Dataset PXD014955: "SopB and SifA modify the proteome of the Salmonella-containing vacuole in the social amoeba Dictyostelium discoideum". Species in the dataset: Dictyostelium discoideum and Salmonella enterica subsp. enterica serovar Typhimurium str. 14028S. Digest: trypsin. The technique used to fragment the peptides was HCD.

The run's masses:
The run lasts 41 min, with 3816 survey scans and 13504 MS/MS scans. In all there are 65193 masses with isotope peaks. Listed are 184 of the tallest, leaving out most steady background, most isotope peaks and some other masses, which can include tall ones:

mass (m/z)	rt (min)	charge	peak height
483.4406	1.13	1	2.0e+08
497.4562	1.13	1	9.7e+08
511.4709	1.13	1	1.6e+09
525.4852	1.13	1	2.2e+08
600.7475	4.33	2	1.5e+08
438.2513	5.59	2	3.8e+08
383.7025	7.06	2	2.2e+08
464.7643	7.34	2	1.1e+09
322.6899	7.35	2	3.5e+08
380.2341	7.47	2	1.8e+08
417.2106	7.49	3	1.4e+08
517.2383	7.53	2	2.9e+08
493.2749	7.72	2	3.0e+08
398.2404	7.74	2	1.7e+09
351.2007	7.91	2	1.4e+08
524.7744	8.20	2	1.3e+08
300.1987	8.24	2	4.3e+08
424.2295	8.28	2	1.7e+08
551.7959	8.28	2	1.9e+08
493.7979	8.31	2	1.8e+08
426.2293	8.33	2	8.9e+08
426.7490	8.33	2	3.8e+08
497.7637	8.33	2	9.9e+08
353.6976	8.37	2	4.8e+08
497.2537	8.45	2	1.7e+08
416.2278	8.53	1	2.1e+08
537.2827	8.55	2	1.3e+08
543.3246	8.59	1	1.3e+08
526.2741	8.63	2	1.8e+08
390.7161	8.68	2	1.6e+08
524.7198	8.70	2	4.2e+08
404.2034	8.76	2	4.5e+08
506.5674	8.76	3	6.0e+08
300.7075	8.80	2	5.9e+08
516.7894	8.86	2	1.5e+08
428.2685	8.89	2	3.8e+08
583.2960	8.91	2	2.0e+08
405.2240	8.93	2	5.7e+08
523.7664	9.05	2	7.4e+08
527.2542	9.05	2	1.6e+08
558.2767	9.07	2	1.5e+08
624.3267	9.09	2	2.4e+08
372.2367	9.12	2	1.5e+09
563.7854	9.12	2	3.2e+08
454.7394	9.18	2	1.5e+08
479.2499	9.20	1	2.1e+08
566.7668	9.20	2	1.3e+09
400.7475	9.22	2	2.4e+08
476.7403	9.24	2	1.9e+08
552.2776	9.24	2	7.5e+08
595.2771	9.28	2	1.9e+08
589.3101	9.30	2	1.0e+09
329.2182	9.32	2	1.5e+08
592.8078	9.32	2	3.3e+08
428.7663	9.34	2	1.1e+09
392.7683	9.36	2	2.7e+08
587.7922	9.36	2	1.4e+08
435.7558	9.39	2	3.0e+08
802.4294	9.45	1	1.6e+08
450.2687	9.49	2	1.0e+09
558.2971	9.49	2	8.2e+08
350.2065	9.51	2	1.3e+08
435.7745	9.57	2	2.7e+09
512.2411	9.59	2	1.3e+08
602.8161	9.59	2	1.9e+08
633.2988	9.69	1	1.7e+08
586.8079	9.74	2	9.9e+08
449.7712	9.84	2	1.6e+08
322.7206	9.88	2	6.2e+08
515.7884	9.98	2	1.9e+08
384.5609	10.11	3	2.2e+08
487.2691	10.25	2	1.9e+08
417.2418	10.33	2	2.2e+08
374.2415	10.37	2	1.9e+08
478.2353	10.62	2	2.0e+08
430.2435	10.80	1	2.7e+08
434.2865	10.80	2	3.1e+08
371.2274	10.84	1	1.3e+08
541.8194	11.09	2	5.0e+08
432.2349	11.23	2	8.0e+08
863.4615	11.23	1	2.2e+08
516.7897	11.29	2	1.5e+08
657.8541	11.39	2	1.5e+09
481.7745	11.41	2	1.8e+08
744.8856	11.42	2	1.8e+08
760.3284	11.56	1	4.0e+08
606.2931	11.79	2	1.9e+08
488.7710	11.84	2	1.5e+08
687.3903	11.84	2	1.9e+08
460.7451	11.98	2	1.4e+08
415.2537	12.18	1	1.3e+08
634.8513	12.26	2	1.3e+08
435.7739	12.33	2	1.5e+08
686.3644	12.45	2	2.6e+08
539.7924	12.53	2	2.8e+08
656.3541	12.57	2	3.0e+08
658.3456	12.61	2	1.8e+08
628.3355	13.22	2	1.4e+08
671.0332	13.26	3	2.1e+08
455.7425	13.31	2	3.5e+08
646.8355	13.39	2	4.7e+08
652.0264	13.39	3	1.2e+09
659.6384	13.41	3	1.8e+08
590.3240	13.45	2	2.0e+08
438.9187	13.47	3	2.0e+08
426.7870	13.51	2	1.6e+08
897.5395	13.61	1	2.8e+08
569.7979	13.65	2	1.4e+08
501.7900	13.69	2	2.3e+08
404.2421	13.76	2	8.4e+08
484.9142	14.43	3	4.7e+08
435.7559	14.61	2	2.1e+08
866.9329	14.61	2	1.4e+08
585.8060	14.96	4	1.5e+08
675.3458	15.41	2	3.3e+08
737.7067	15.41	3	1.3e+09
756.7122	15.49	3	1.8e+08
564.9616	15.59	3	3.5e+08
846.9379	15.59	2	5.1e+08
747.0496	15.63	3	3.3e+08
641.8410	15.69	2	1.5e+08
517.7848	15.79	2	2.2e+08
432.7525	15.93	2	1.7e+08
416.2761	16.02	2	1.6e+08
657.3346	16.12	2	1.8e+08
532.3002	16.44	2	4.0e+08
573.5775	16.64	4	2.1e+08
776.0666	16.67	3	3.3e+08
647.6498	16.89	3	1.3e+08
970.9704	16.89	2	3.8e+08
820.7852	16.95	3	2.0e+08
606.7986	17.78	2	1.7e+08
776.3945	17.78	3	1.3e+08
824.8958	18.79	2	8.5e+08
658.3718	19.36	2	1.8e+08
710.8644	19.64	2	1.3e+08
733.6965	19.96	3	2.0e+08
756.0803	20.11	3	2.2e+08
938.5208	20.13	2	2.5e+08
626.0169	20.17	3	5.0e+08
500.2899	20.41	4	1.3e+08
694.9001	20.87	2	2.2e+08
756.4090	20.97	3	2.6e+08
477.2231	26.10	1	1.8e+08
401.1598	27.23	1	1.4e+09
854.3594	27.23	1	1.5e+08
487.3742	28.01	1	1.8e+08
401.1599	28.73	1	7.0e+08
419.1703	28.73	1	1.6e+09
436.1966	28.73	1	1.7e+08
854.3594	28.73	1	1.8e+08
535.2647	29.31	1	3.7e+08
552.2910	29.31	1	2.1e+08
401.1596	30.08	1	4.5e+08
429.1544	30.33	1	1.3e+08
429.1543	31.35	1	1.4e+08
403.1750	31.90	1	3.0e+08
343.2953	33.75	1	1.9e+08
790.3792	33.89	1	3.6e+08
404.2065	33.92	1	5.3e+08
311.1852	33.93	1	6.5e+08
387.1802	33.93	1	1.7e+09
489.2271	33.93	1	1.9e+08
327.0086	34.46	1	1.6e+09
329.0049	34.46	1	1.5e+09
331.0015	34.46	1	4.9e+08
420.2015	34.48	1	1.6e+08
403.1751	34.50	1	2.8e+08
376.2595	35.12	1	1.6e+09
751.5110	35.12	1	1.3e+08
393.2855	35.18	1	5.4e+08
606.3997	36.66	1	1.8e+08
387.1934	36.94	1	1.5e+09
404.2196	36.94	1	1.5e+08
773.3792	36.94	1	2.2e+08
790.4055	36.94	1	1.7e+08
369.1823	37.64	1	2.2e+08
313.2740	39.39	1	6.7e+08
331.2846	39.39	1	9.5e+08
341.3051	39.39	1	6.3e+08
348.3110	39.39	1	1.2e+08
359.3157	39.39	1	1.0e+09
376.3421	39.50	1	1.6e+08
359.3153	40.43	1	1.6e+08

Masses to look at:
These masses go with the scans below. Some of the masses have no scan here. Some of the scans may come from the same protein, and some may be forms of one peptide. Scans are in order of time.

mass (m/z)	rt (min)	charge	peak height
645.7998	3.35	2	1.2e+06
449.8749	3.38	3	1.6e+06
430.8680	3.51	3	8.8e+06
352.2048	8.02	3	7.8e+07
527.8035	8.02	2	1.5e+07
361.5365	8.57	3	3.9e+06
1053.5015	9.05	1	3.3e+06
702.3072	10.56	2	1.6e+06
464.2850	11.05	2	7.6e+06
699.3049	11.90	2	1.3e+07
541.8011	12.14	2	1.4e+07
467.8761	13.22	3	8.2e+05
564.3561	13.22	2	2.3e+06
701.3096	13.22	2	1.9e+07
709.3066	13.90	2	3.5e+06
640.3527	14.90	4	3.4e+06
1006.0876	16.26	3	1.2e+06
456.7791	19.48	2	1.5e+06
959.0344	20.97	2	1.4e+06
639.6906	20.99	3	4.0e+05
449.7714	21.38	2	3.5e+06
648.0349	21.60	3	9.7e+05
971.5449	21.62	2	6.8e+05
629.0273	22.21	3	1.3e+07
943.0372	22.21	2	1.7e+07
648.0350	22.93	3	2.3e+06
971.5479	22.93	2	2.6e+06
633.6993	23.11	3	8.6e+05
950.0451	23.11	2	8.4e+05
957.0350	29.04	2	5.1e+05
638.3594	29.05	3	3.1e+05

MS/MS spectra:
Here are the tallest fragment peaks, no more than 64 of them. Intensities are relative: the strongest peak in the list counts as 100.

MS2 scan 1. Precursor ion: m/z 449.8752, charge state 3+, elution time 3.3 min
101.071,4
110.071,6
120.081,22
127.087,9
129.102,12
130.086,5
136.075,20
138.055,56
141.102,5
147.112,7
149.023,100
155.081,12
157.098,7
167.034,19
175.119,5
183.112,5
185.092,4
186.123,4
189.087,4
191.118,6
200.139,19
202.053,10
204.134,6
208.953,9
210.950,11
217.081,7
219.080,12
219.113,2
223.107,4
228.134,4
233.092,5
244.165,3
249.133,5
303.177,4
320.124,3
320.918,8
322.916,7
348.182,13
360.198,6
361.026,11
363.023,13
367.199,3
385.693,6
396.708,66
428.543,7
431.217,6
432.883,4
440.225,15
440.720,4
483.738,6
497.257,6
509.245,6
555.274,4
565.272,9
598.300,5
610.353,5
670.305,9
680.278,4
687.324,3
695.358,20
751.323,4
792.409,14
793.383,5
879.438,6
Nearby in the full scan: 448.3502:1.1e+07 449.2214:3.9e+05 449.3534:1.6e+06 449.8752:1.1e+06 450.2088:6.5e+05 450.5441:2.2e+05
Candidate sequences: {"AM(+15.99)YSSPPTH(+57.02)GAR": "55%"}
From: Aspartate aminotransferase, cytoplasmic (aatB, Q54SF7), if the peptide is right
Ions assigned: y7++ 396.708, y6 695.358, imm Y 136.075, y8++ 440.225, y7 792.409, y6++ 348.182, b2-CH4SO 155.081, b2 219.080, y10++ 565.272, prec-CH4SO+++ 428.543, y8-H2O++ 431.217, imm H 110.071, y8 879.438, y4 497.257, y9++ 483.738, y5 598.300, y4++ 249.133, y1 175.119, y3 303.177

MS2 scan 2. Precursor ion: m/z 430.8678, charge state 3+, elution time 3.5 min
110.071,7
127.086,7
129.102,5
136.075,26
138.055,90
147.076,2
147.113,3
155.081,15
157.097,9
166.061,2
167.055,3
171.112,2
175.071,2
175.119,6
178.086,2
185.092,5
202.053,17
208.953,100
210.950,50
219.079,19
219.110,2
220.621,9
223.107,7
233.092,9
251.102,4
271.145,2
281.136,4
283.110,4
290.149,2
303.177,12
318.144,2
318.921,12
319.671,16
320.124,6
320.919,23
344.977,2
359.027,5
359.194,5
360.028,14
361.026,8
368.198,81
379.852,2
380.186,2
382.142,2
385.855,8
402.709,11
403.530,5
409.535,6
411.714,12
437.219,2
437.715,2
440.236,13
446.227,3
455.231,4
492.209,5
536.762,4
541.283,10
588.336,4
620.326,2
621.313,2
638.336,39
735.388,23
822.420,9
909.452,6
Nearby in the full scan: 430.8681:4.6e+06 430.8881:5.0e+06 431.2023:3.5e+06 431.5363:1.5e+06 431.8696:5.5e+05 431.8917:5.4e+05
Candidate sequences: {"AM(+15.99)YSSPPTHGAR": "99%"}
From: Aspartate aminotransferase, cytoplasmic (aatB, Q54SF7)
Ions assigned: y7++ 368.198, y6 638.336, imm Y 136.075, y7 735.388, b2 219.079, y6++ 319.671, b2-CH4SO 155.081, y4 440.236, y3 303.177, y8++ 411.714, y8-H2O++ 402.709, y5 541.283, y8 822.420, internal-SP-CO 157.097, internal-YS-H2O 233.092, y4++ 220.621, imm H 110.071, internal-YS-CO 223.107, y1 175.119, y9 909.452, prec-CH4SO+++ 409.535, internal-SP 185.092, b5-CH4SO 492.209, y7-H2O++ 359.194, internal-YS 251.102, y9++ 455.231, y10++ 536.762, y9-H2O++ 446.227, internal-SS-CO 147.076, y6-H2O 620.326, b3-CH4SO 318.144, y5++ 271.145, b3 382.142, internal-SS 175.071, y6-NH3 621.313

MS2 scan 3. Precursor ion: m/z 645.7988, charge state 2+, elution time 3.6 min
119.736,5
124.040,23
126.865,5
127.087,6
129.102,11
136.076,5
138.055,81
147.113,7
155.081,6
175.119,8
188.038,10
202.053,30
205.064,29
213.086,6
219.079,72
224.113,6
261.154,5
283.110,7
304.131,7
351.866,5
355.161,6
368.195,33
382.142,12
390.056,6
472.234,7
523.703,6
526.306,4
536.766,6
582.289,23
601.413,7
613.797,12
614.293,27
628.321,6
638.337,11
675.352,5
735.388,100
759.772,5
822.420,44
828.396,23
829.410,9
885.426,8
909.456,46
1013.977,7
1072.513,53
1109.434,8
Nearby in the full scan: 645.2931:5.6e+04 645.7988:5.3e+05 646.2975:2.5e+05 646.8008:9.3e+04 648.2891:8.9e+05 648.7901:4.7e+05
The same neutral mass as scan 2, at another charge and at about the same time. Shared peaks include scan 2's b3, y1, y6, y7, y7++, y8, y9 and y10++.
Candidate sequences: {"AM(+15.99)YSSPPTHGAR": "99%"}
From: Aspartate aminotransferase, cytoplasmic (aatB, Q54SF7)
Ions assigned: y7 735.388, b2 219.079, y10 1072.513, y9 909.456, y8 822.420, y7++ 368.195, b3 382.142, prec-CH4SO++ 613.797, y6 638.337, y1 175.119, b2-CH4SO 155.081, y10++ 536.766, imm Y 136.076

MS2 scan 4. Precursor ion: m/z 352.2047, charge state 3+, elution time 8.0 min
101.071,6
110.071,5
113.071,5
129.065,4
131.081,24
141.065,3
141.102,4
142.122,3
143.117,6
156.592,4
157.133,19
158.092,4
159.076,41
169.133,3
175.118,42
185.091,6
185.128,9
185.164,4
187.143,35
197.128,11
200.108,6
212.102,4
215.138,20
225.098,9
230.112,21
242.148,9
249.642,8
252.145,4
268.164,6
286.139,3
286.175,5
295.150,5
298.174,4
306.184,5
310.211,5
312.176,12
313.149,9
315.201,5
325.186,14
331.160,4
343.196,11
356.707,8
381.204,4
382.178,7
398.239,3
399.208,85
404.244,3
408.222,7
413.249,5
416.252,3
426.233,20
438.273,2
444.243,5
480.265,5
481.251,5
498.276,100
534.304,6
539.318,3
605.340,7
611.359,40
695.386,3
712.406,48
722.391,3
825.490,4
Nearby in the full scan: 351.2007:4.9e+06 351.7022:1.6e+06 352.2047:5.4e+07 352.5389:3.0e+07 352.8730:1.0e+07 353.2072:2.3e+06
Candidate sequences: {"TGALTIVSHR": "99%"}
From: Aspartate aminotransferase, cytoplasmic (aatB, Q54SF7)
Ions assigned: y4 498.276, y3 399.208, y6 712.406, y1 175.118, b2 159.076, y5 611.359, internal-LT-CO 187.143, a2 131.081, b3 230.112, b5-H2O 426.233, internal-LT 215.138, internal-AL-CO 157.133, b4-H2O 325.186, y2 312.176, b4 343.196, internal-LT-H2O 197.128, internal-SH 225.098, internal-GAL 242.148, internal-AL 185.128, y6++ 356.707, y4++ 249.642, y3-NH3 382.178, internal-ALT-H2O 268.164, y3++ 200.108, internal-GA-CO 101.071, internal-ALT 286.175, y4-NH3 481.251, y5++ 306.184, y2-NH3 295.150, imm H 110.071, a4 315.201, y4-H2O 480.265, y7++ 413.249, b5 444.243, b3-H2O 212.102, internal-GA 129.065, y7 825.490, y2++ 156.592, y1-NH3 158.092, y7-H2O++ 404.244, b2-H2O 141.065, y6-NH3 695.386, b6-H2O 539.318

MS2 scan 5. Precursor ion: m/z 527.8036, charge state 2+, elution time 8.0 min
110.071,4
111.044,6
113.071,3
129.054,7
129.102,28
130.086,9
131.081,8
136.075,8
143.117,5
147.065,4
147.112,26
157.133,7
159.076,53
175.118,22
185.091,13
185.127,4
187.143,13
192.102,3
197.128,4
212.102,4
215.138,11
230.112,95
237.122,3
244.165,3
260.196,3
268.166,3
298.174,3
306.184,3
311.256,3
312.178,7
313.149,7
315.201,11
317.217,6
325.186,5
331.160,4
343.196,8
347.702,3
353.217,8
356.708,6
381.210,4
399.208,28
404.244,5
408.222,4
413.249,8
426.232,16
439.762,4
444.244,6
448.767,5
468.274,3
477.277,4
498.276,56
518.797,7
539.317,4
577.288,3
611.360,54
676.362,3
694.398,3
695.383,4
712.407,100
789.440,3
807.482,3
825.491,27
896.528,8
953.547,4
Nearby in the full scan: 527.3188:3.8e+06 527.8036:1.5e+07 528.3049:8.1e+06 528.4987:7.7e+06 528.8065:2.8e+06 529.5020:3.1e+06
The same neutral mass as scan 4, in a different charge state and at about the same time. Shared peaks include that scan's y3, y4, y5, y5++, y6, y6++, y7 and y7++.
Candidate sequences: {"TGALTIVSHR": "99%"}
From: Aspartate aminotransferase, cytoplasmic (aatB, Q54SF7)
Ions assigned: y6 712.407, b3 230.112, y4 498.276, y5 611.360, b2 159.076, y3 399.208, y7 825.491, y1 175.118, b5-H2O 426.232, internal-LT-CO 187.143, internal-LT 215.138, a4 315.201, a2 131.081, b4 343.196, y7++ 413.249, y8 896.528, y2 312.178, internal-AL-CO 157.133, prec-H2O++ 518.797, y6++ 356.708, b5 444.244, b4-H2O 325.186, y8++ 448.767, y7-H2O++ 404.244, y6-NH3 695.383, b6-H2O 539.317, y9 953.547, y9++ 477.277, internal-AL 185.127, b3-H2O 212.102, y8-H2O++ 439.762, imm H 110.071, internal-LT-H2O 197.128, y5++ 306.184, y6-H2O 694.398, y6-H2O++ 347.702, y7-H2O 807.482, y9-H2O++ 468.274

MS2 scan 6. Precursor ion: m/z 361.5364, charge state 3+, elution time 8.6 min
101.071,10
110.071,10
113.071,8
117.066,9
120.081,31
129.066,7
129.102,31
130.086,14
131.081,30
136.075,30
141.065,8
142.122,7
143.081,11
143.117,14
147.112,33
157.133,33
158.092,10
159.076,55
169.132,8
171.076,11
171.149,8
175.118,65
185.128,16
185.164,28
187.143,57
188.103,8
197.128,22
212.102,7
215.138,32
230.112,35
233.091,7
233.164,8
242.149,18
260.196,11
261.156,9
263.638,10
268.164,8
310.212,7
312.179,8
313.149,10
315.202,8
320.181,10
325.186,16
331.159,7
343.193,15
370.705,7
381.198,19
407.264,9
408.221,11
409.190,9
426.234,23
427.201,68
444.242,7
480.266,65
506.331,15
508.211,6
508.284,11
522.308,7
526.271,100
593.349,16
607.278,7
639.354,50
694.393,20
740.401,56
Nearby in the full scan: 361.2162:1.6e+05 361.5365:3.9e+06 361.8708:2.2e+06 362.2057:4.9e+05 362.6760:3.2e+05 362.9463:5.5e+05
Compared with scan 5, this peptide measures about 27.99 Da heavier. Shared peaks include that scan's b2, b3, b4, b5, y1 and y2. Moved by the same mass, divided by the ion's charge: scan 5's y3 to 427.201, y4 to 526.271, y5 to 639.354, y5++ to 320.181, y6 to 740.401.
Candidate sequences: {"TGALTIVS(+27.99)HR": "90%"}
From: Aspartate aminotransferase, cytoplasmic (aatB, Q54SF7)
Ions assigned: y4 526.271, y3 427.201, y1 175.118, internal-LT-CO 187.143, y6 740.401, b2 159.076, y5 639.354, b3 230.112, internal-AL-CO 157.133, internal-LT 215.138, a2 131.081, b5-H2O 426.234, internal-LT-H2O 197.128, internal-GAL 242.149, internal-AL 185.128, b4-H2O 325.186, b4 343.193, y5++ 320.181, imm H 110.071, y1-NH3 158.092, internal-GA-CO 101.071, y4++ 263.638, y3-H2O 409.190, y2 312.179, a4 315.202, b2-H2O 141.065, b3-H2O 212.102, y6++ 370.705, internal-GA 129.066, b5 444.242

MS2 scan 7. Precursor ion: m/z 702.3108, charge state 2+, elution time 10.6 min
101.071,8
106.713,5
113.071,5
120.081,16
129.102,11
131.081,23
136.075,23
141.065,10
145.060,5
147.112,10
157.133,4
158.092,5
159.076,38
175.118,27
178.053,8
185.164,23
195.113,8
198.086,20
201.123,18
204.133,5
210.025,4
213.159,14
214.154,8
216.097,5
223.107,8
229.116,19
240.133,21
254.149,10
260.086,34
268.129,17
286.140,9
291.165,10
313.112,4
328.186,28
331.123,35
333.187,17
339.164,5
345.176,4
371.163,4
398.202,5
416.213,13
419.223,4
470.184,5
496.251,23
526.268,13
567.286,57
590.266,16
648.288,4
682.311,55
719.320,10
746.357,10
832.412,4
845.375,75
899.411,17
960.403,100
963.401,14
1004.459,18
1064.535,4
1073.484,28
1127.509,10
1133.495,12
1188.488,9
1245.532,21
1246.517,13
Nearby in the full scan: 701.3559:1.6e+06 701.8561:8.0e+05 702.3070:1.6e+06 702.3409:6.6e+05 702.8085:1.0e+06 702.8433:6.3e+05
Candidate sequences: {"ASGDLDYDAYSAR": "90%"}
From: Aspartate aminotransferase, cytoplasmic (aatB, Q54SF7)
Ions assigned: y8 960.403, y7 845.375, y5 567.286, y6 682.311, b2 159.076, b4 331.123, internal-SGD 260.086, y9 1073.484, y1 175.118, y4 496.251, a2 131.081, imm Y 136.075, y11 1245.532, b3-H2O 198.086, internal-DL 229.116, internal-DL-CO 201.123, y3 333.187, b2-H2O 141.065, internal-GDL 286.140, y1-NH3 158.092, b3 216.097, internal-SG 145.060, b4-H2O 313.112

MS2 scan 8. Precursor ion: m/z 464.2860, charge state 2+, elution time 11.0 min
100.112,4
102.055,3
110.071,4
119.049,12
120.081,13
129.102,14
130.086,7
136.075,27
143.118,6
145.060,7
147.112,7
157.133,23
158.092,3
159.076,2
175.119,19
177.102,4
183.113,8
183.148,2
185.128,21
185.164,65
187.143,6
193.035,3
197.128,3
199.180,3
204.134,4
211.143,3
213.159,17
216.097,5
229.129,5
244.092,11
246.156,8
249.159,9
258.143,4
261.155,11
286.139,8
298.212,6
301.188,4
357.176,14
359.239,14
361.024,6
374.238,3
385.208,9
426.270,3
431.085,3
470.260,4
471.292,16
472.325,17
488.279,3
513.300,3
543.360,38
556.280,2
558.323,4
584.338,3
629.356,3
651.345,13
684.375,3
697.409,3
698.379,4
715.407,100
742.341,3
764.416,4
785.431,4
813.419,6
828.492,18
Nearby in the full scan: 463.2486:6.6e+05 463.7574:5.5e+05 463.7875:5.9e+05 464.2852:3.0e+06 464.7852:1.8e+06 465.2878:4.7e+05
Candidate sequences: {"VLD(+57.02)ALIAR": "90%"}
From: Aspartate aminotransferase, cytoplasmic (aatB, Q54SF7)
Ions assigned: y6 715.407, a2 185.164, y5 543.360, internal-AL-CO 157.133, internal-AL 185.128, y1 175.119, y7 828.492, y4 472.325, b2 213.159, y3 359.239, internal-LD(+57.02)A 357.176, internal-D(+57.02)A 244.092, b3 385.208, internal-LD(+57.02) 286.139, y2 246.156, internal-ALI 298.212, internal-D(+57.02)A-CO 216.097, y2-NH3 229.129, internal-LD(+57.02)AL 470.260, internal-LD(+57.02)-CO 258.143, y6-NH3 698.379, y1-NH3 158.092

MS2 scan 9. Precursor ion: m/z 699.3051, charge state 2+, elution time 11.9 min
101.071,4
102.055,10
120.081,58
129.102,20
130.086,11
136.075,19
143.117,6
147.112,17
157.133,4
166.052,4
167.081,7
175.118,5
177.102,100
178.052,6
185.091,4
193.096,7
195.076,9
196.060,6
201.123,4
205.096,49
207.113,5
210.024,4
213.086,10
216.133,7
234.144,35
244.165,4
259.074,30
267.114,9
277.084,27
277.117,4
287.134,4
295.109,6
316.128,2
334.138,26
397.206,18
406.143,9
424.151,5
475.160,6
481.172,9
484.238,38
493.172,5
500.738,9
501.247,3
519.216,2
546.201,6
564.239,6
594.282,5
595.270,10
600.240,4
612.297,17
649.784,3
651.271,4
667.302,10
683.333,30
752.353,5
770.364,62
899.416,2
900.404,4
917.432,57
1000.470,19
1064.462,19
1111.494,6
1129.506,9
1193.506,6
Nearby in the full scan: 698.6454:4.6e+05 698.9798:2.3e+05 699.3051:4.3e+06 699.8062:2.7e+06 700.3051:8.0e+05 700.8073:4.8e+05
Candidate sequences: {"GFEM(+15.99)FSAQSYSK": "99%"}
From: Aspartate aminotransferase, cytoplasmic (aatB, Q54SF7)
Ions assigned: a2 177.102, y7 770.364, imm F 120.081, y8 917.432, b2 205.096, y4 484.238, y2 234.144, internal-EM(+15.99)-H2O 259.074, y6 683.333, internal-EM(+15.99) 277.084, b3 334.138, y1-H2O 129.102, imm Y 136.075, y9-CH4SO 1000.470, y9 1064.462, y3 397.206, y1 147.112, y5 612.297, y1-NH3 130.086, prec-CH4SO++ 667.302, y5-NH3 595.270, imm E 102.055, y10-CH4SO 1129.506, b4 481.172, internal-M(+15.99)F-CO 267.114, internal-FEM(+15.99)-H2O 406.143, y2-H2O 216.133, y10 1193.506, b5-CH4SO 564.239, internal-M(+15.99)F 295.109, internal-FEM(+15.99) 424.151, y7-H2O 752.353, y5-H2O 594.282, b6-CH4SO 651.271, y8-NH3 900.404, internal-SAQ 287.134, imm Q 101.071, internal-FE 277.117, b3-H2O 316.128, y8-H2O 899.416

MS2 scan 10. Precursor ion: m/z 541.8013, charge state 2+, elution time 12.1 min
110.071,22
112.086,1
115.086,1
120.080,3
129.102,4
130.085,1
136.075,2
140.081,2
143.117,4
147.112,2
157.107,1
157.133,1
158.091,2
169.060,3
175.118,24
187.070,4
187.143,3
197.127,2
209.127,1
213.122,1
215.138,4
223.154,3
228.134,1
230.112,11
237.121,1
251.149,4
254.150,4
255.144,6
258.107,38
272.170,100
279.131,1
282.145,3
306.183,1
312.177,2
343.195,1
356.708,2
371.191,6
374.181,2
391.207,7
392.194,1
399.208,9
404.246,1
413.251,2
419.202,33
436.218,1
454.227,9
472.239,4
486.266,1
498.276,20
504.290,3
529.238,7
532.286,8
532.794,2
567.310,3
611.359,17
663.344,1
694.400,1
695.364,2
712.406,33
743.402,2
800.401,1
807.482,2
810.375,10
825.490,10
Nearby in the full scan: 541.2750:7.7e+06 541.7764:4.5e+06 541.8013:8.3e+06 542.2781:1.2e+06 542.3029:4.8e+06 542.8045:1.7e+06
Relative to scan 5, the neutral mass is about 28.00 Da heavier. Shared peaks include scan 5's y3, y4, y5, y5++, y6, y6++, y7 and y7++. Moved by the same mass: scan 5's b2 to 187.070, b3 to 258.107, b4 to 371.191, b5 to 472.239.
Candidate sequences: {"(+27.99)-TGALTIVSHR": "90%"}
From: Aspartate aminotransferase, cytoplasmic (aatB, Q54SF7)
Ions assigned: b3 258.107, y6 712.406, y1 175.118, imm H 110.071, y4 498.276, y5 611.359, a3 230.112, y7 825.490, y3 399.208, b5-H2O 454.227, b4 371.191, b5 472.239, b2 187.070, internal-LT 215.138, b2-H2O 169.060, internal-LT-CO 187.143, b6-H2O 567.310, y2 312.177, prec-H2O++ 532.794, y1-NH3 158.091, y7++ 413.251, internal-LT-H2O 197.127, y6++ 356.708, y7-H2O 807.482, y7-H2O++ 404.246, y5++ 306.183, y6-H2O 694.400, a4 343.195, imm R-NH3 112.086, y1-H2O 157.107

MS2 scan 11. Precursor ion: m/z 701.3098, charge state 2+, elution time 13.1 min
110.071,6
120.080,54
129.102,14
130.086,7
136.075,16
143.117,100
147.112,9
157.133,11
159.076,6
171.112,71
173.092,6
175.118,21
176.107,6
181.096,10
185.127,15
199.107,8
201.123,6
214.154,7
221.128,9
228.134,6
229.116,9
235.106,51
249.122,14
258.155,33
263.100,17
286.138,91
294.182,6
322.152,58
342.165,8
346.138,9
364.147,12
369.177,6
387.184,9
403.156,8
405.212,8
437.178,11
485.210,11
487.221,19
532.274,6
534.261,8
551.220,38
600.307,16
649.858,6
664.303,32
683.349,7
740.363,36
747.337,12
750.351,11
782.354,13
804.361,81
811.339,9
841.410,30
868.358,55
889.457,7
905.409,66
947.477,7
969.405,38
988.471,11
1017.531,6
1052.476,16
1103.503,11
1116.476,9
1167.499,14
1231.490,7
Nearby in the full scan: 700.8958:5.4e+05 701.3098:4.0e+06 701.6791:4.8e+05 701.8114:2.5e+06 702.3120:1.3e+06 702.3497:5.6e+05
Candidate sequences: {"GLDFTGM(+15.99)INDM(+15.99)R": "99%"}
From: Aspartate aminotransferase, cytoplasmic (aatB, Q54SF7)
Ions assigned: a2 143.117, b3 286.138, y7-CH4SO 804.361, b2 171.112, y8-CH4SO 905.409, y2 322.152, y7 868.358, imm F 120.080, internal-DF-CO 235.106, y4 551.220, y8 969.405, y2-CH4SO 258.155, y5 664.303, y1 175.118, y4-CH4SO 487.221, internal-DF 263.100, y9-CH4SO 1052.476, y5-CH4SO 600.307, y10-CH4SO 1167.499, internal-FT 249.122, y6-CH4SO 747.337, internal-DFT 364.147, y8++ 485.210, y3 437.178, internal-FT-CO 221.128, internal-DFT-H2O 346.138, internal-LD 229.116, y6 811.339, y9 1116.476, y10 1231.490, internal-LD-CO 201.123, internal-IN 228.134, internal-TG 159.076

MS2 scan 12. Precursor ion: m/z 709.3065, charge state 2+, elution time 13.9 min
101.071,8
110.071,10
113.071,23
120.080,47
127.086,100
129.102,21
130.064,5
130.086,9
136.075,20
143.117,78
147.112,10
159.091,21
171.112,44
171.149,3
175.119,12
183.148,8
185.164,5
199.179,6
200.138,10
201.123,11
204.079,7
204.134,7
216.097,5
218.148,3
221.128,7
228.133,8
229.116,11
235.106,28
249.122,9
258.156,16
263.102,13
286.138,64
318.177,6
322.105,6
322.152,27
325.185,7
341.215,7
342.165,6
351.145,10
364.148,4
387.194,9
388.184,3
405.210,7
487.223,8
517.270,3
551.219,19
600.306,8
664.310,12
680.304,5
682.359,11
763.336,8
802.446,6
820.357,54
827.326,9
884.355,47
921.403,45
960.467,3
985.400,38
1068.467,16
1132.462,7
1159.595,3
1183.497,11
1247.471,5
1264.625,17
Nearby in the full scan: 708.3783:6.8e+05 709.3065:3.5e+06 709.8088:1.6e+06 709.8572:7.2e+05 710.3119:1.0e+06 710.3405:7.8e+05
Compared with scan 11, the neutral mass is about 15.99 Da heavier. Recurring here: that scan's b2, b3, y1, y2, y4 and y5. Shifted by that mass: that scan's y6 to 827.326, y7 to 884.355, y8 to 985.400, y9 to 1132.462.
Candidate sequences: {"GLDFTGM(+31.99)INDM(+15.99)R": "90%"}
From: Aspartate aminotransferase, cytoplasmic (aatB, Q54SF7)
Ions assigned: a2 143.117, b3 286.138, y7-CH4SO 820.357, y7 884.355, imm F 120.080, y8-CH4SO 921.403, b2 171.112, y8 985.400, y2 322.152, y4 551.219, y2-CH4SO 258.156, y9-CH4SO 1068.467, y5 664.310, y1 175.119, y10-CH4SO 1183.497, y6 827.326, y6-CH4SO 763.336, y5-CH4SO 600.306, y4-CH4SO 487.223, y9 1132.462, internal-TGM(+31.99) 322.105, internal-DFT 364.148

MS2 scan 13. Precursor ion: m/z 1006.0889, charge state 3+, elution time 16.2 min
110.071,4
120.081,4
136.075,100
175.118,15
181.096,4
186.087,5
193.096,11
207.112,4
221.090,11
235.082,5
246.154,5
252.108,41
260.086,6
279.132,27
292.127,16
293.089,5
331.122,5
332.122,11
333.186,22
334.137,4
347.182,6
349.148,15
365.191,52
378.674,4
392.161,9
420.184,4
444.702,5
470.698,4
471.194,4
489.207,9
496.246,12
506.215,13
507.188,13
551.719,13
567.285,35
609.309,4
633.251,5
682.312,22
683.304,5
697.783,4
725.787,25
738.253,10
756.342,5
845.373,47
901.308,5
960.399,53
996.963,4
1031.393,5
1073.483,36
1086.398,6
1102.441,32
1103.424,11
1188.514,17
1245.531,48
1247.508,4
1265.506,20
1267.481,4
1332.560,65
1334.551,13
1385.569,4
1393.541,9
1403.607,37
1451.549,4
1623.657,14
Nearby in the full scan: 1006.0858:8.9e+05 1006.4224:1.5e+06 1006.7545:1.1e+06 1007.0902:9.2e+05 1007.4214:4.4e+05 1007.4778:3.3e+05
Against scan 7, this peptide measures about 1612.64 Da heavier. Recurring here: that scan's y3, y4, y5, y6, y7, y8, y9 and y11.
Candidate sequences: {"NHIPFM(+15.99)DC(+57.02)AYQGYASGDLDYDAYSAR": "99%"}
From: Aspartate aminotransferase, cytoplasmic (aatB, Q54SF7)
Ions assigned: imm Y 136.075, y12 1332.560, y8 960.399, b3 365.191, y11 1245.531, y7 845.373, b2 252.108, y13 1403.607, y9 1073.483, y5 567.285, b9 1102.441, b12++ 725.787, y3 333.186, y6 682.312, b10 1265.506, y10 1188.514, internal-YQ 292.127, internal-YQG 349.148, y1 175.118, internal-PFM(+15.99)D 507.188, b9++ 551.719, y4 496.246, internal-GY 221.090, internal-GY-CO 193.096, internal-PFM(+15.99)DC(+57.02)A 738.253, b11 1393.541, internal-PFM(+15.99) 392.161, b3-H2O 347.182, internal-SGD 260.086, internal-ASGD 331.122, b2-NH3 235.082, b10++ 633.251, b8 1031.393, y2 246.154, internal-QG 186.087, b6 756.342, internal-AYQG 420.184, imm F 120.081, b5 609.309, b6++ 378.674, imm H 110.071, y13-H2O 1385.569

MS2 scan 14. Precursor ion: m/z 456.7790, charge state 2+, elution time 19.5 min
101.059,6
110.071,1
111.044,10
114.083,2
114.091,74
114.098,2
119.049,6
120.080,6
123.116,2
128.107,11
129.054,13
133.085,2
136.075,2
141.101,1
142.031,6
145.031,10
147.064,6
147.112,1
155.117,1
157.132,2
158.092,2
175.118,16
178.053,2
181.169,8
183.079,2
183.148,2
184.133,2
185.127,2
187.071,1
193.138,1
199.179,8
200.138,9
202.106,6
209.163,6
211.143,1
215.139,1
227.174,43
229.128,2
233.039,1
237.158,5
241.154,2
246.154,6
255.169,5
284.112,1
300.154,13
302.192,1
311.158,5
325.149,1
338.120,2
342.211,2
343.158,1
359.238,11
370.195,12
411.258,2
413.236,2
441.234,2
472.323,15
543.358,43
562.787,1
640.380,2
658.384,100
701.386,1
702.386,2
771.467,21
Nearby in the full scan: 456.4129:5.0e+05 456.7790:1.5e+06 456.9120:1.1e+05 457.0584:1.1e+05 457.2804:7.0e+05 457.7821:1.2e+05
Compared with scan 8, the neutral mass is about 15.01 Da lighter. Shared peaks include scan 8's y1, y2, y3, y4 and y5. Shifted by that mass: scan 8's b3 to 370.195.
Candidate sequences: {"(+42.01)-VLDALIAR": "85%"}
From: Aspartate aminotransferase, cytoplasmic (aatB, Q54SF7)
Ions assigned: y6 658.384, a1 114.091, y5 543.358, a2 227.174, y7 771.467, y1 175.118, y4 472.323, internal-LDA 300.154, b3 370.195, y3 359.238, y2 246.154, b2 255.169, b2-H2O 237.158, a4 413.236, y3-NH3 342.211, b4 441.234, y1-NH3 158.092, internal-AL 185.127, internal-AL-CO 157.132, y2-NH3 229.128, y6-H2O 640.380, internal-DA 187.071

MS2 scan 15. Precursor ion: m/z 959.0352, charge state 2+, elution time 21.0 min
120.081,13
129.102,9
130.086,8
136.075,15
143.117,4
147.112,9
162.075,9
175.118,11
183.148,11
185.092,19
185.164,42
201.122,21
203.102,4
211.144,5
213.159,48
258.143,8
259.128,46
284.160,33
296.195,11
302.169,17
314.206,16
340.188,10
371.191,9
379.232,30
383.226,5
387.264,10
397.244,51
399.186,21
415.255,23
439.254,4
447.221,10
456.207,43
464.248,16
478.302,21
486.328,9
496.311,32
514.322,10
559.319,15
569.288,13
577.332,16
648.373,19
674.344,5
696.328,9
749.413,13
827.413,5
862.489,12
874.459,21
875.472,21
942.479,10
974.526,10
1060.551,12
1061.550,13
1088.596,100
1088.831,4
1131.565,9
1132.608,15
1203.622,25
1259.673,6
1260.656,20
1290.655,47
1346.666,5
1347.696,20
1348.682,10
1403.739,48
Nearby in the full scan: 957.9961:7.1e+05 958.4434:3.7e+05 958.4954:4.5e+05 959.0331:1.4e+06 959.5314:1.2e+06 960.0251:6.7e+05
Candidate sequences: {"LVTTVLSDPELTALW(+31.99)VK": "90%"}
From: Aspartate aminotransferase, cytoplasmic (aatB, Q54SF7)
Ions assigned: y9 1088.596, b4-H2O 397.244, b2 213.159, y12 1403.739, y11 1290.655, a2 185.164, internal-VTT-H2O 284.160, b5-H2O 496.311, y10 1203.622, b4 415.255, internal-VT 201.122, internal-TT-H2O 185.092, y5 648.373, internal-VTT 302.169, y4 577.332, y3 464.248, b3 314.206, y4-H2O 559.319, y6 749.413, b3-H2O 296.195, internal-PEL 340.188, y3-NH3 447.221, b5 514.322, y1-H2O 129.102, y1 147.112, a5 486.328, y1-NH3 130.086, internal-TT 203.102

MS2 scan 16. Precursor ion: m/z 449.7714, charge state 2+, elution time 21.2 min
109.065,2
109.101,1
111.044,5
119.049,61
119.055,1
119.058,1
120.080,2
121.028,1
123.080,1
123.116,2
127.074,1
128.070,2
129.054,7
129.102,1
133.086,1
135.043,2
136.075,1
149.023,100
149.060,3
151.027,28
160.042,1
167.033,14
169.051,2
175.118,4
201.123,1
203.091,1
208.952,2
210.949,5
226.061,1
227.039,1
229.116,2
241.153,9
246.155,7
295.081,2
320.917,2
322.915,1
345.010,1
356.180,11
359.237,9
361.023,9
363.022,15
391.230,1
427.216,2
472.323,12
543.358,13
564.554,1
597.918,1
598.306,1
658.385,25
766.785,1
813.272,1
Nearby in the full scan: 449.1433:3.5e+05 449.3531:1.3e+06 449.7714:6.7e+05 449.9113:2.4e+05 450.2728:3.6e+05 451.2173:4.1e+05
Against scan 8, this peptide measures about 29.03 Da lighter. Recurring here: scan 8's y1, y2, y3, y4 and y5. Moved by the same mass: that scan's b3 to 356.180.
Candidate sequences: {"(+27.99)-VLDALIAR": "90%"}
From: Aspartate aminotransferase, cytoplasmic (aatB, Q54SF7)
Ions assigned: y6 658.385, y5 543.358, y4 472.323, b3 356.180, b2 241.153, y3 359.237, y2 246.155, y1 175.118, b1 128.070, b4 427.216

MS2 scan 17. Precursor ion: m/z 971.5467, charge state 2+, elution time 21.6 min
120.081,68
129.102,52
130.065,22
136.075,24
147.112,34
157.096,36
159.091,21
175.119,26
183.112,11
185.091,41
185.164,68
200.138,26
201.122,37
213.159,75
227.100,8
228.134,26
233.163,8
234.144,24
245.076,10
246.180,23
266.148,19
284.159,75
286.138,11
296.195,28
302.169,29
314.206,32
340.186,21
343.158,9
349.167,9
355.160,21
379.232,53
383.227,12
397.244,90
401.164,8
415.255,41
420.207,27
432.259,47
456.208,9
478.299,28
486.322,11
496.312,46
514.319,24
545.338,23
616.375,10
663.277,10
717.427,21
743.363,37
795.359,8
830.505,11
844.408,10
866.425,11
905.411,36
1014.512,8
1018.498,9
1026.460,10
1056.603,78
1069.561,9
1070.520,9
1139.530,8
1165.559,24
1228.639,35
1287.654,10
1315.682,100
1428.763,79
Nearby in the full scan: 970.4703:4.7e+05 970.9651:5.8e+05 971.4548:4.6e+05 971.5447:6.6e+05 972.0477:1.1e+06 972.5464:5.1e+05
Against scan 15, the neutral mass is about 25.02 Da heavier. The peaks in common include that scan's b2, b3, b4, b5 and y1. Shifted by that mass: scan 15's y10 to 1228.639, y11 to 1315.682, y12 to 1428.763.
Candidate sequences: {"LVTTVLSD(+57.02)PELTALWVK": "90%"}
From: Aspartate aminotransferase, cytoplasmic (aatB, Q54SF7)
Ions assigned: y11 1315.682, b4-H2O 397.244, y12 1428.763, y9 1056.603, internal-VTT-H2O 284.159, b2 213.159, a2 185.164, y1-H2O 129.102, y3 432.259, b5-H2O 496.312, b4 415.255, internal-VT 201.122, y10 1228.639, y1 147.112, b3 314.206, internal-VTT 302.169, b3-H2O 296.195, b5 514.319, y2 246.180, y4 545.338, imm W 159.091, internal-PEL 340.186, y6 717.427, internal-VT-H2O 183.112, a5 486.322, y7 830.505, y5 616.375, internal-PE 227.100

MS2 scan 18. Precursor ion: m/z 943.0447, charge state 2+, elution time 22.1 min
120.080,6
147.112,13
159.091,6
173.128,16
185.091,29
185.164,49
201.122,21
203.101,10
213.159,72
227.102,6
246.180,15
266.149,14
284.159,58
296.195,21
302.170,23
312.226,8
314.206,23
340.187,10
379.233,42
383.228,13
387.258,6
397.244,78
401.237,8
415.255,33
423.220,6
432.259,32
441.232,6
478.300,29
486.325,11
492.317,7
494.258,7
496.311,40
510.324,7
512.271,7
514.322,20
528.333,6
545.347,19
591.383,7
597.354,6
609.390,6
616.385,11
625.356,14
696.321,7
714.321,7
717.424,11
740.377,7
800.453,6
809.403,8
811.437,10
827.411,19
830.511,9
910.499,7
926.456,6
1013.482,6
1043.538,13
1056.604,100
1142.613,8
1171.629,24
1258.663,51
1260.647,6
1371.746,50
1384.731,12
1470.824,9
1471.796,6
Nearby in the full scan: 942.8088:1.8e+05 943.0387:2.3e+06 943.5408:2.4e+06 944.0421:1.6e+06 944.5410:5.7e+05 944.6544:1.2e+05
Compared with scan 17, this peptide measures about 57.00 Da lighter. The peaks in common include scan 17's y1, y2, y3, y4, y5, y6, y7 and y9. Shifted by that mass: that scan's y10 to 1171.629, y11 to 1258.663, y12 to 1371.746.
Candidate sequences: {"LVTTVLSDPELTALWVK": "90%"}
From: Aspartate aminotransferase, cytoplasmic (aatB, Q54SF7)
Ions assigned: y9 1056.604, b4-H2O 397.244, b2 213.159, internal-VTT-H2O 284.159, y11 1258.663, y12 1371.746, a2 185.164, b5-H2O 496.311, b4 415.255, y3 432.259, internal-TT-H2O 185.091, y10 1171.629, internal-VTT 302.170, b3 314.206, internal-VT 201.122, b3-H2O 296.195, b5 514.322, y4 545.347, internal-VT-CO 173.128, y2 246.180, internal-PELTAL 625.356, y1 147.112, y5 616.385, y6 717.424, a5 486.325, internal-PEL 340.187, internal-TT 203.101, y13 1470.824, y7 830.511, internal-VTTV 401.237, internal-PELTA 512.271, internal-PE 227.102, imm W 159.091, a4 387.258, internal-PELT 441.232, b6-H2O 609.390

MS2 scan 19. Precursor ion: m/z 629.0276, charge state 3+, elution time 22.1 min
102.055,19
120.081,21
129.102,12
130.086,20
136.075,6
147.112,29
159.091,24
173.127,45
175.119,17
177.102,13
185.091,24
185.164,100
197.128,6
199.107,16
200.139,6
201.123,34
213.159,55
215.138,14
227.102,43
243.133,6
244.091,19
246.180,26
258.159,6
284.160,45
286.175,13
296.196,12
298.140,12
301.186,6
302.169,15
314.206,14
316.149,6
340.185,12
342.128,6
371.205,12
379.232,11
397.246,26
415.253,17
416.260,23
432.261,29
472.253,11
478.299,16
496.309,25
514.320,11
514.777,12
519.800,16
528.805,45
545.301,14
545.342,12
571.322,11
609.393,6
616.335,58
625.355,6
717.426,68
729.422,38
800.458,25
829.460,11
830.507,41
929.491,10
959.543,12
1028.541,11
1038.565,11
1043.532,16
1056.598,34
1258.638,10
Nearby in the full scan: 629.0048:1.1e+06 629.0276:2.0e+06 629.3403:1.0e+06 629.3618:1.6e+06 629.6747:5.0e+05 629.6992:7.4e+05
Same neutral mass as scan 18, in a different charge state and at about the same time. Recurring here: that scan's b5, y1, y2, y3, y4, y6, y7 and y9.
Candidate sequences: {"LVTTVLSDPELTALWVK": "99%"}
From: Aspartate aminotransferase, cytoplasmic (aatB, Q54SF7)
Ions assigned: a2 185.164, y6 717.426, b2 213.159, internal-VT-CO 173.127, y9++ 528.805, internal-VTT-H2O 284.160, internal-PE 227.102, y7 830.507, internal-VT 201.123, y9 1056.598, y1 147.112, y3 432.261, y2 246.180, b4-H2O 397.246, b5-H2O 496.309, imm W 159.091, y1-NH3 130.086, imm E 102.055, b4 415.253, internal-PE-CO 199.107, y9-H2O++ 519.800, internal-VTT 302.169, b3 314.206, internal-LT 215.138, internal-LTA 286.175, internal-LSD-H2O 298.140, b3-H2O 296.196, y4 545.342, internal-PEL 340.185, y1-H2O 129.102, y8 959.543, internal-ALW 371.205, internal-TALW 472.253, b5 514.320, b8 829.460, internal-DPE 342.128, internal-LSD 316.149, internal-LT-H2O 197.128, b6-H2O 609.393, internal-EL 243.133, internal-PELTAL 625.355

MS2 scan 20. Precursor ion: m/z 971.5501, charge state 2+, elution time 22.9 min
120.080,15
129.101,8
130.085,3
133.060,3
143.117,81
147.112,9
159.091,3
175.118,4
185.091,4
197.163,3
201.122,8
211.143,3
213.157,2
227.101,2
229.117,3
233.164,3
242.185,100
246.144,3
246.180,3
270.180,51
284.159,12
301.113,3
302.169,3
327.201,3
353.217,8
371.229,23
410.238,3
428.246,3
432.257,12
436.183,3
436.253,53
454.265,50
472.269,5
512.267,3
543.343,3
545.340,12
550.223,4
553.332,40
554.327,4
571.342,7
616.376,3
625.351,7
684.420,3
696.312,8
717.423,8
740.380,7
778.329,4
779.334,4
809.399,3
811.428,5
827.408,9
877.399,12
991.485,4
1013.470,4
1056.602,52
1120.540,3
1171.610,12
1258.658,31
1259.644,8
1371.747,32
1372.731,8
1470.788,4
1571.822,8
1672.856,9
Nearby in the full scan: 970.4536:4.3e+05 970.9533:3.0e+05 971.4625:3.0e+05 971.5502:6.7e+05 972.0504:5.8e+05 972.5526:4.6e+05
Same precursor as scan 17. A modification may sit on another residue here, which would move the fragments between the two sites. The peaks in common include scan 17's y1, y2, y3, y4, y5, y6 and y9.
Candidate sequences: {"(+57.02)-LVTTVLSDPELTALWVK": "75%"}
From: Aspartate aminotransferase, cytoplasmic (aatB, Q54SF7), if the peptide is right
Ions assigned: a2 242.185, a1 143.117, y9 1056.602, b2 270.180, b4-H2O 454.265, b5-H2O 553.332, y12 1371.747, y11 1258.658, b3 371.229, y3 432.257, y10 1171.610, internal-VTT-H2O 284.159, y4 545.340, y1 147.112, b3-H2O 353.217, y1-H2O 129.101, y6 717.423, internal-VT 201.122, internal-PELTAL 625.351, b5 571.342, b4 472.269, y13 1470.788, internal-VTT 302.169, internal-PELTA 512.267, y2 246.180, y1-NH3 130.085, b6 684.420, imm W 159.091, a5 543.343, y5 616.376, internal-PE 227.101, internal-VL 213.157

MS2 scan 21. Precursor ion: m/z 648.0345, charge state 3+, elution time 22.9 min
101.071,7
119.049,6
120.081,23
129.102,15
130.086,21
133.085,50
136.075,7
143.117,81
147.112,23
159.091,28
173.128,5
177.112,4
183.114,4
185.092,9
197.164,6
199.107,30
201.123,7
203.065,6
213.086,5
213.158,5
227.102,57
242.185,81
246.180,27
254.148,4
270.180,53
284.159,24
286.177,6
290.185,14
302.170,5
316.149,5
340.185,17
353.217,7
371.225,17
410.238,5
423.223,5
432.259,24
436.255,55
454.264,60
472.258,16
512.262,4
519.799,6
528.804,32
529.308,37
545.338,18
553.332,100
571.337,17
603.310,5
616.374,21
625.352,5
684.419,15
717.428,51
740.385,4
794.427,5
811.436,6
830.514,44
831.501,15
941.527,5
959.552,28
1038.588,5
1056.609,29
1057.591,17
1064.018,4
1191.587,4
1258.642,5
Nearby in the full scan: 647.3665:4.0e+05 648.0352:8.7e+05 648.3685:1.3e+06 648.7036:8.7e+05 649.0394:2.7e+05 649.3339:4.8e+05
Same neutral mass as scan 17, in a different charge state. A modification may sit on another residue here, which would move the fragments between the two sites. Shared peaks include that scan's y1, y2, y3, y4, y5, y6, y7 and y9.
Candidate sequences: {"(+57.02)-LVTTVLSDPELTALWVK": "75%"}
From: Aspartate aminotransferase, cytoplasmic (aatB, Q54SF7), if the peptide is right
Ions assigned: b5-H2O 553.332, a1 143.117, a2 242.185, b4-H2O 454.264, internal-PE 227.102, b2 270.180, y6 717.428, y7 830.514, y9++ M+1 529.308, y9++ 528.804, internal-PE-CO 199.107, y9 1056.609, y8 959.552, imm W 159.091, y2 246.180, y3 432.259, internal-VTT-H2O 284.159, y1 147.112, y1-NH3 130.086, y5 616.374, y4 545.338, b5 571.337, b3 371.225, internal-PEL 340.185, y1-H2O 129.102, b6 684.419, internal-DP-CO 185.092, internal-VT 201.123, b3-H2O 353.217, internal-LTA 286.177, y9-H2O++ 519.799, internal-SD 203.065, internal-VL 213.158, internal-VTT 302.170, internal-VT-CO 173.128, internal-LSD 316.149, y8-H2O 941.527, internal-PELTAL 625.352, y9-H2O 1038.588, internal-DP 213.086, internal-VT-H2O 183.114

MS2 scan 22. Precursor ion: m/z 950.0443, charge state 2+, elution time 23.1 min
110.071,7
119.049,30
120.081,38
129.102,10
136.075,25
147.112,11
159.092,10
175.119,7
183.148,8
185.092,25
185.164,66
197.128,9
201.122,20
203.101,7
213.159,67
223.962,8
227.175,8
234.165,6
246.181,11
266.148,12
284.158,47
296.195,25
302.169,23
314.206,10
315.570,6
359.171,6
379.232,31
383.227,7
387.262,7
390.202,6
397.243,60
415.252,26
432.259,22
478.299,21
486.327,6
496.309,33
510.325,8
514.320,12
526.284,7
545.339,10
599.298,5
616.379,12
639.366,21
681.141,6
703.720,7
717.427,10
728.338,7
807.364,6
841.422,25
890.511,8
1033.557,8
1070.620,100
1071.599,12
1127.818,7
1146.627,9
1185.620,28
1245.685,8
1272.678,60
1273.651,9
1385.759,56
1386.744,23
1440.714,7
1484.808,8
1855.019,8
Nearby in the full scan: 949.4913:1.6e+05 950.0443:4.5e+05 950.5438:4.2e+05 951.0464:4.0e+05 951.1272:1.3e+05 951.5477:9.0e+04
Against scan 18, the neutral mass is about 14.00 Da heavier. The peaks in common include scan 18's b4, b5, y1, y2, y3, y4, y5 and y6. Moved by the same mass: that scan's y9 to 1070.620, y11 to 1272.678, y12 to 1385.759.
Candidate sequences: {"LVTTVLSDPE(+14.02)LTALWVK": "85%"}
From: Aspartate aminotransferase, cytoplasmic (aatB, Q54SF7)
Ions assigned: y9 1070.620, b2 213.159, a2 185.164, y11 1272.678, b4-H2O 397.243, y12 1385.759, internal-VTT-H2O 284.158, b5-H2O 496.309, b4 415.252, b3-H2O 296.195, internal-TT-H2O 185.092, internal-VTT 302.169, y3 432.259, internal-PE(+14.02)LTAL 639.366, internal-VT 201.122, b5 514.320, y5 616.379, y2 246.181, y1 147.112, y1-H2O 129.102, b3 314.206, imm W 159.092, y6 717.427, y4 545.339, internal-PE(+14.02)LTA 526.284, internal-TT 203.101, a4 387.262, a5 486.327

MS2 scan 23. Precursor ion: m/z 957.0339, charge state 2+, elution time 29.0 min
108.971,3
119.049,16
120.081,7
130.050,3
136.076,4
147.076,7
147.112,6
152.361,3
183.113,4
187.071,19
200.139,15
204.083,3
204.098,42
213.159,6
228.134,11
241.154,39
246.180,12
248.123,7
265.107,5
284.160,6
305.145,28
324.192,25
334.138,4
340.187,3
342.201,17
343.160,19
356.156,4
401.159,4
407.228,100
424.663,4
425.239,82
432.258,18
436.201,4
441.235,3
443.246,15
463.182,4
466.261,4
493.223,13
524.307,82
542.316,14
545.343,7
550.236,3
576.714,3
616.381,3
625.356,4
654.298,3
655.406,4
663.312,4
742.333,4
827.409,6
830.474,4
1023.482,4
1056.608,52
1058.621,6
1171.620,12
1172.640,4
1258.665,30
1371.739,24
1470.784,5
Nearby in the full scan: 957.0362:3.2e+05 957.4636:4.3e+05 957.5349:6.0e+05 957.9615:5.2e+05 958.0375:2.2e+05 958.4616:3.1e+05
Relative to scan 18, this peptide measures about 27.98 Da heavier. Recurring here: that scan's y2, y3, y4, y5, y9, y10, y11 and y12.
Candidate sequences: {"(+27.99)-LVTTVLSDPELTALWVK": "90%"}
From: Aspartate aminotransferase, cytoplasmic (aatB, Q54SF7)
Ions assigned: b5-H2O 524.307, b4-H2O 425.239, y9 1056.608, b2 241.154, y11 1258.665, b3-H2O 324.192, y12 1371.739, y3 432.258, b3 342.201, b4 443.246, b5 542.316, y10 1171.620, y2 246.180, y4 545.343, y1 147.112, a2 213.159, b6 655.406, internal-PELTAL 625.356, internal-PEL 340.187, internal-PELT 441.235, y5 616.381

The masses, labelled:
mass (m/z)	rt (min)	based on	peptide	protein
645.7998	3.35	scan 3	AM(+15.99)YSSPPTHGAR	aatB
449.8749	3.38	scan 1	AM(+15.99)YSSPPTH(+57.02)GAR (uncertain)	aatB, if the peptide is right
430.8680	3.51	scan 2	AM(+15.99)YSSPPTHGAR	aatB
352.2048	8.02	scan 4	TGALTIVSHR	aatB
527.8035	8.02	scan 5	TGALTIVSHR	aatB
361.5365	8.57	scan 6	TGALTIVS(+27.99)HR	aatB
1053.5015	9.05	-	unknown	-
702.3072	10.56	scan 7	ASGDLDYDAYSAR	aatB
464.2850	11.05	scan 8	VLD(+57.02)ALIAR	aatB
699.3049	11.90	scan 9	GFEM(+15.99)FSAQSYSK	aatB
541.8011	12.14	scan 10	(+27.99)-TGALTIVSHR	aatB
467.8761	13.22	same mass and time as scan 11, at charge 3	GLDFTGM(+15.99)INDM(+15.99)R	aatB
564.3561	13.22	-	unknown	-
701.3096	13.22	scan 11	GLDFTGM(+15.99)INDM(+15.99)R	aatB
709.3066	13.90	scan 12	GLDFTGM(+31.99)INDM(+15.99)R	aatB
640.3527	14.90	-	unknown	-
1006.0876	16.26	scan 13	NHIPFM(+15.99)DC(+57.02)AYQGYASGDLDYDAYSAR	aatB
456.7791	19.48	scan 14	(+42.01)-VLDALIAR	aatB
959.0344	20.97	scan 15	LVTTVLSDPELTALW(+31.99)VK	aatB
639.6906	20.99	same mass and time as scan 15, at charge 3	LVTTVLSDPELTALW(+31.99)VK	aatB
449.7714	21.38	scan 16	(+27.99)-VLDALIAR	aatB
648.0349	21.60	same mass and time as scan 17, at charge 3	LVTTVLSD(+57.02)PELTALWVK	aatB
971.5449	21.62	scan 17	LVTTVLSD(+57.02)PELTALWVK	aatB
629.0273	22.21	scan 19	LVTTVLSDPELTALWVK	aatB
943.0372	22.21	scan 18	LVTTVLSDPELTALWVK	aatB
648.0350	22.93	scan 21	(+57.02)-LVTTVLSDPELTALWVK (uncertain)	aatB, if the peptide is right
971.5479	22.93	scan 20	(+57.02)-LVTTVLSDPELTALWVK (uncertain)	aatB, if the peptide is right
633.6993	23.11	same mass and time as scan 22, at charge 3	LVTTVLSDPE(+14.02)LTALWVK	aatB
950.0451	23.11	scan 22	LVTTVLSDPE(+14.02)LTALWVK	aatB
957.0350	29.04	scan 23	(+27.99)-LVTTVLSDPELTALWVK	aatB
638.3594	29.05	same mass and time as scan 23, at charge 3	(+27.99)-LVTTVLSDPELTALWVK	aatB

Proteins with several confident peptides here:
- Scans 2, 3, 4, 5, 6, 7, 8, 9, 10, 11, 12, 13, 14, 15, 16, 17, 18, 19, 22 and 23: 8 peptides of Aspartate aminotransferase, cytoplasmic (aatB, Q54SF7). These scans cover residues 193-204, 242-267, 273-284, 293-302, 319-347 and 363-370 of its 438 residues. Scans 1, 20 and 21 may belong here too.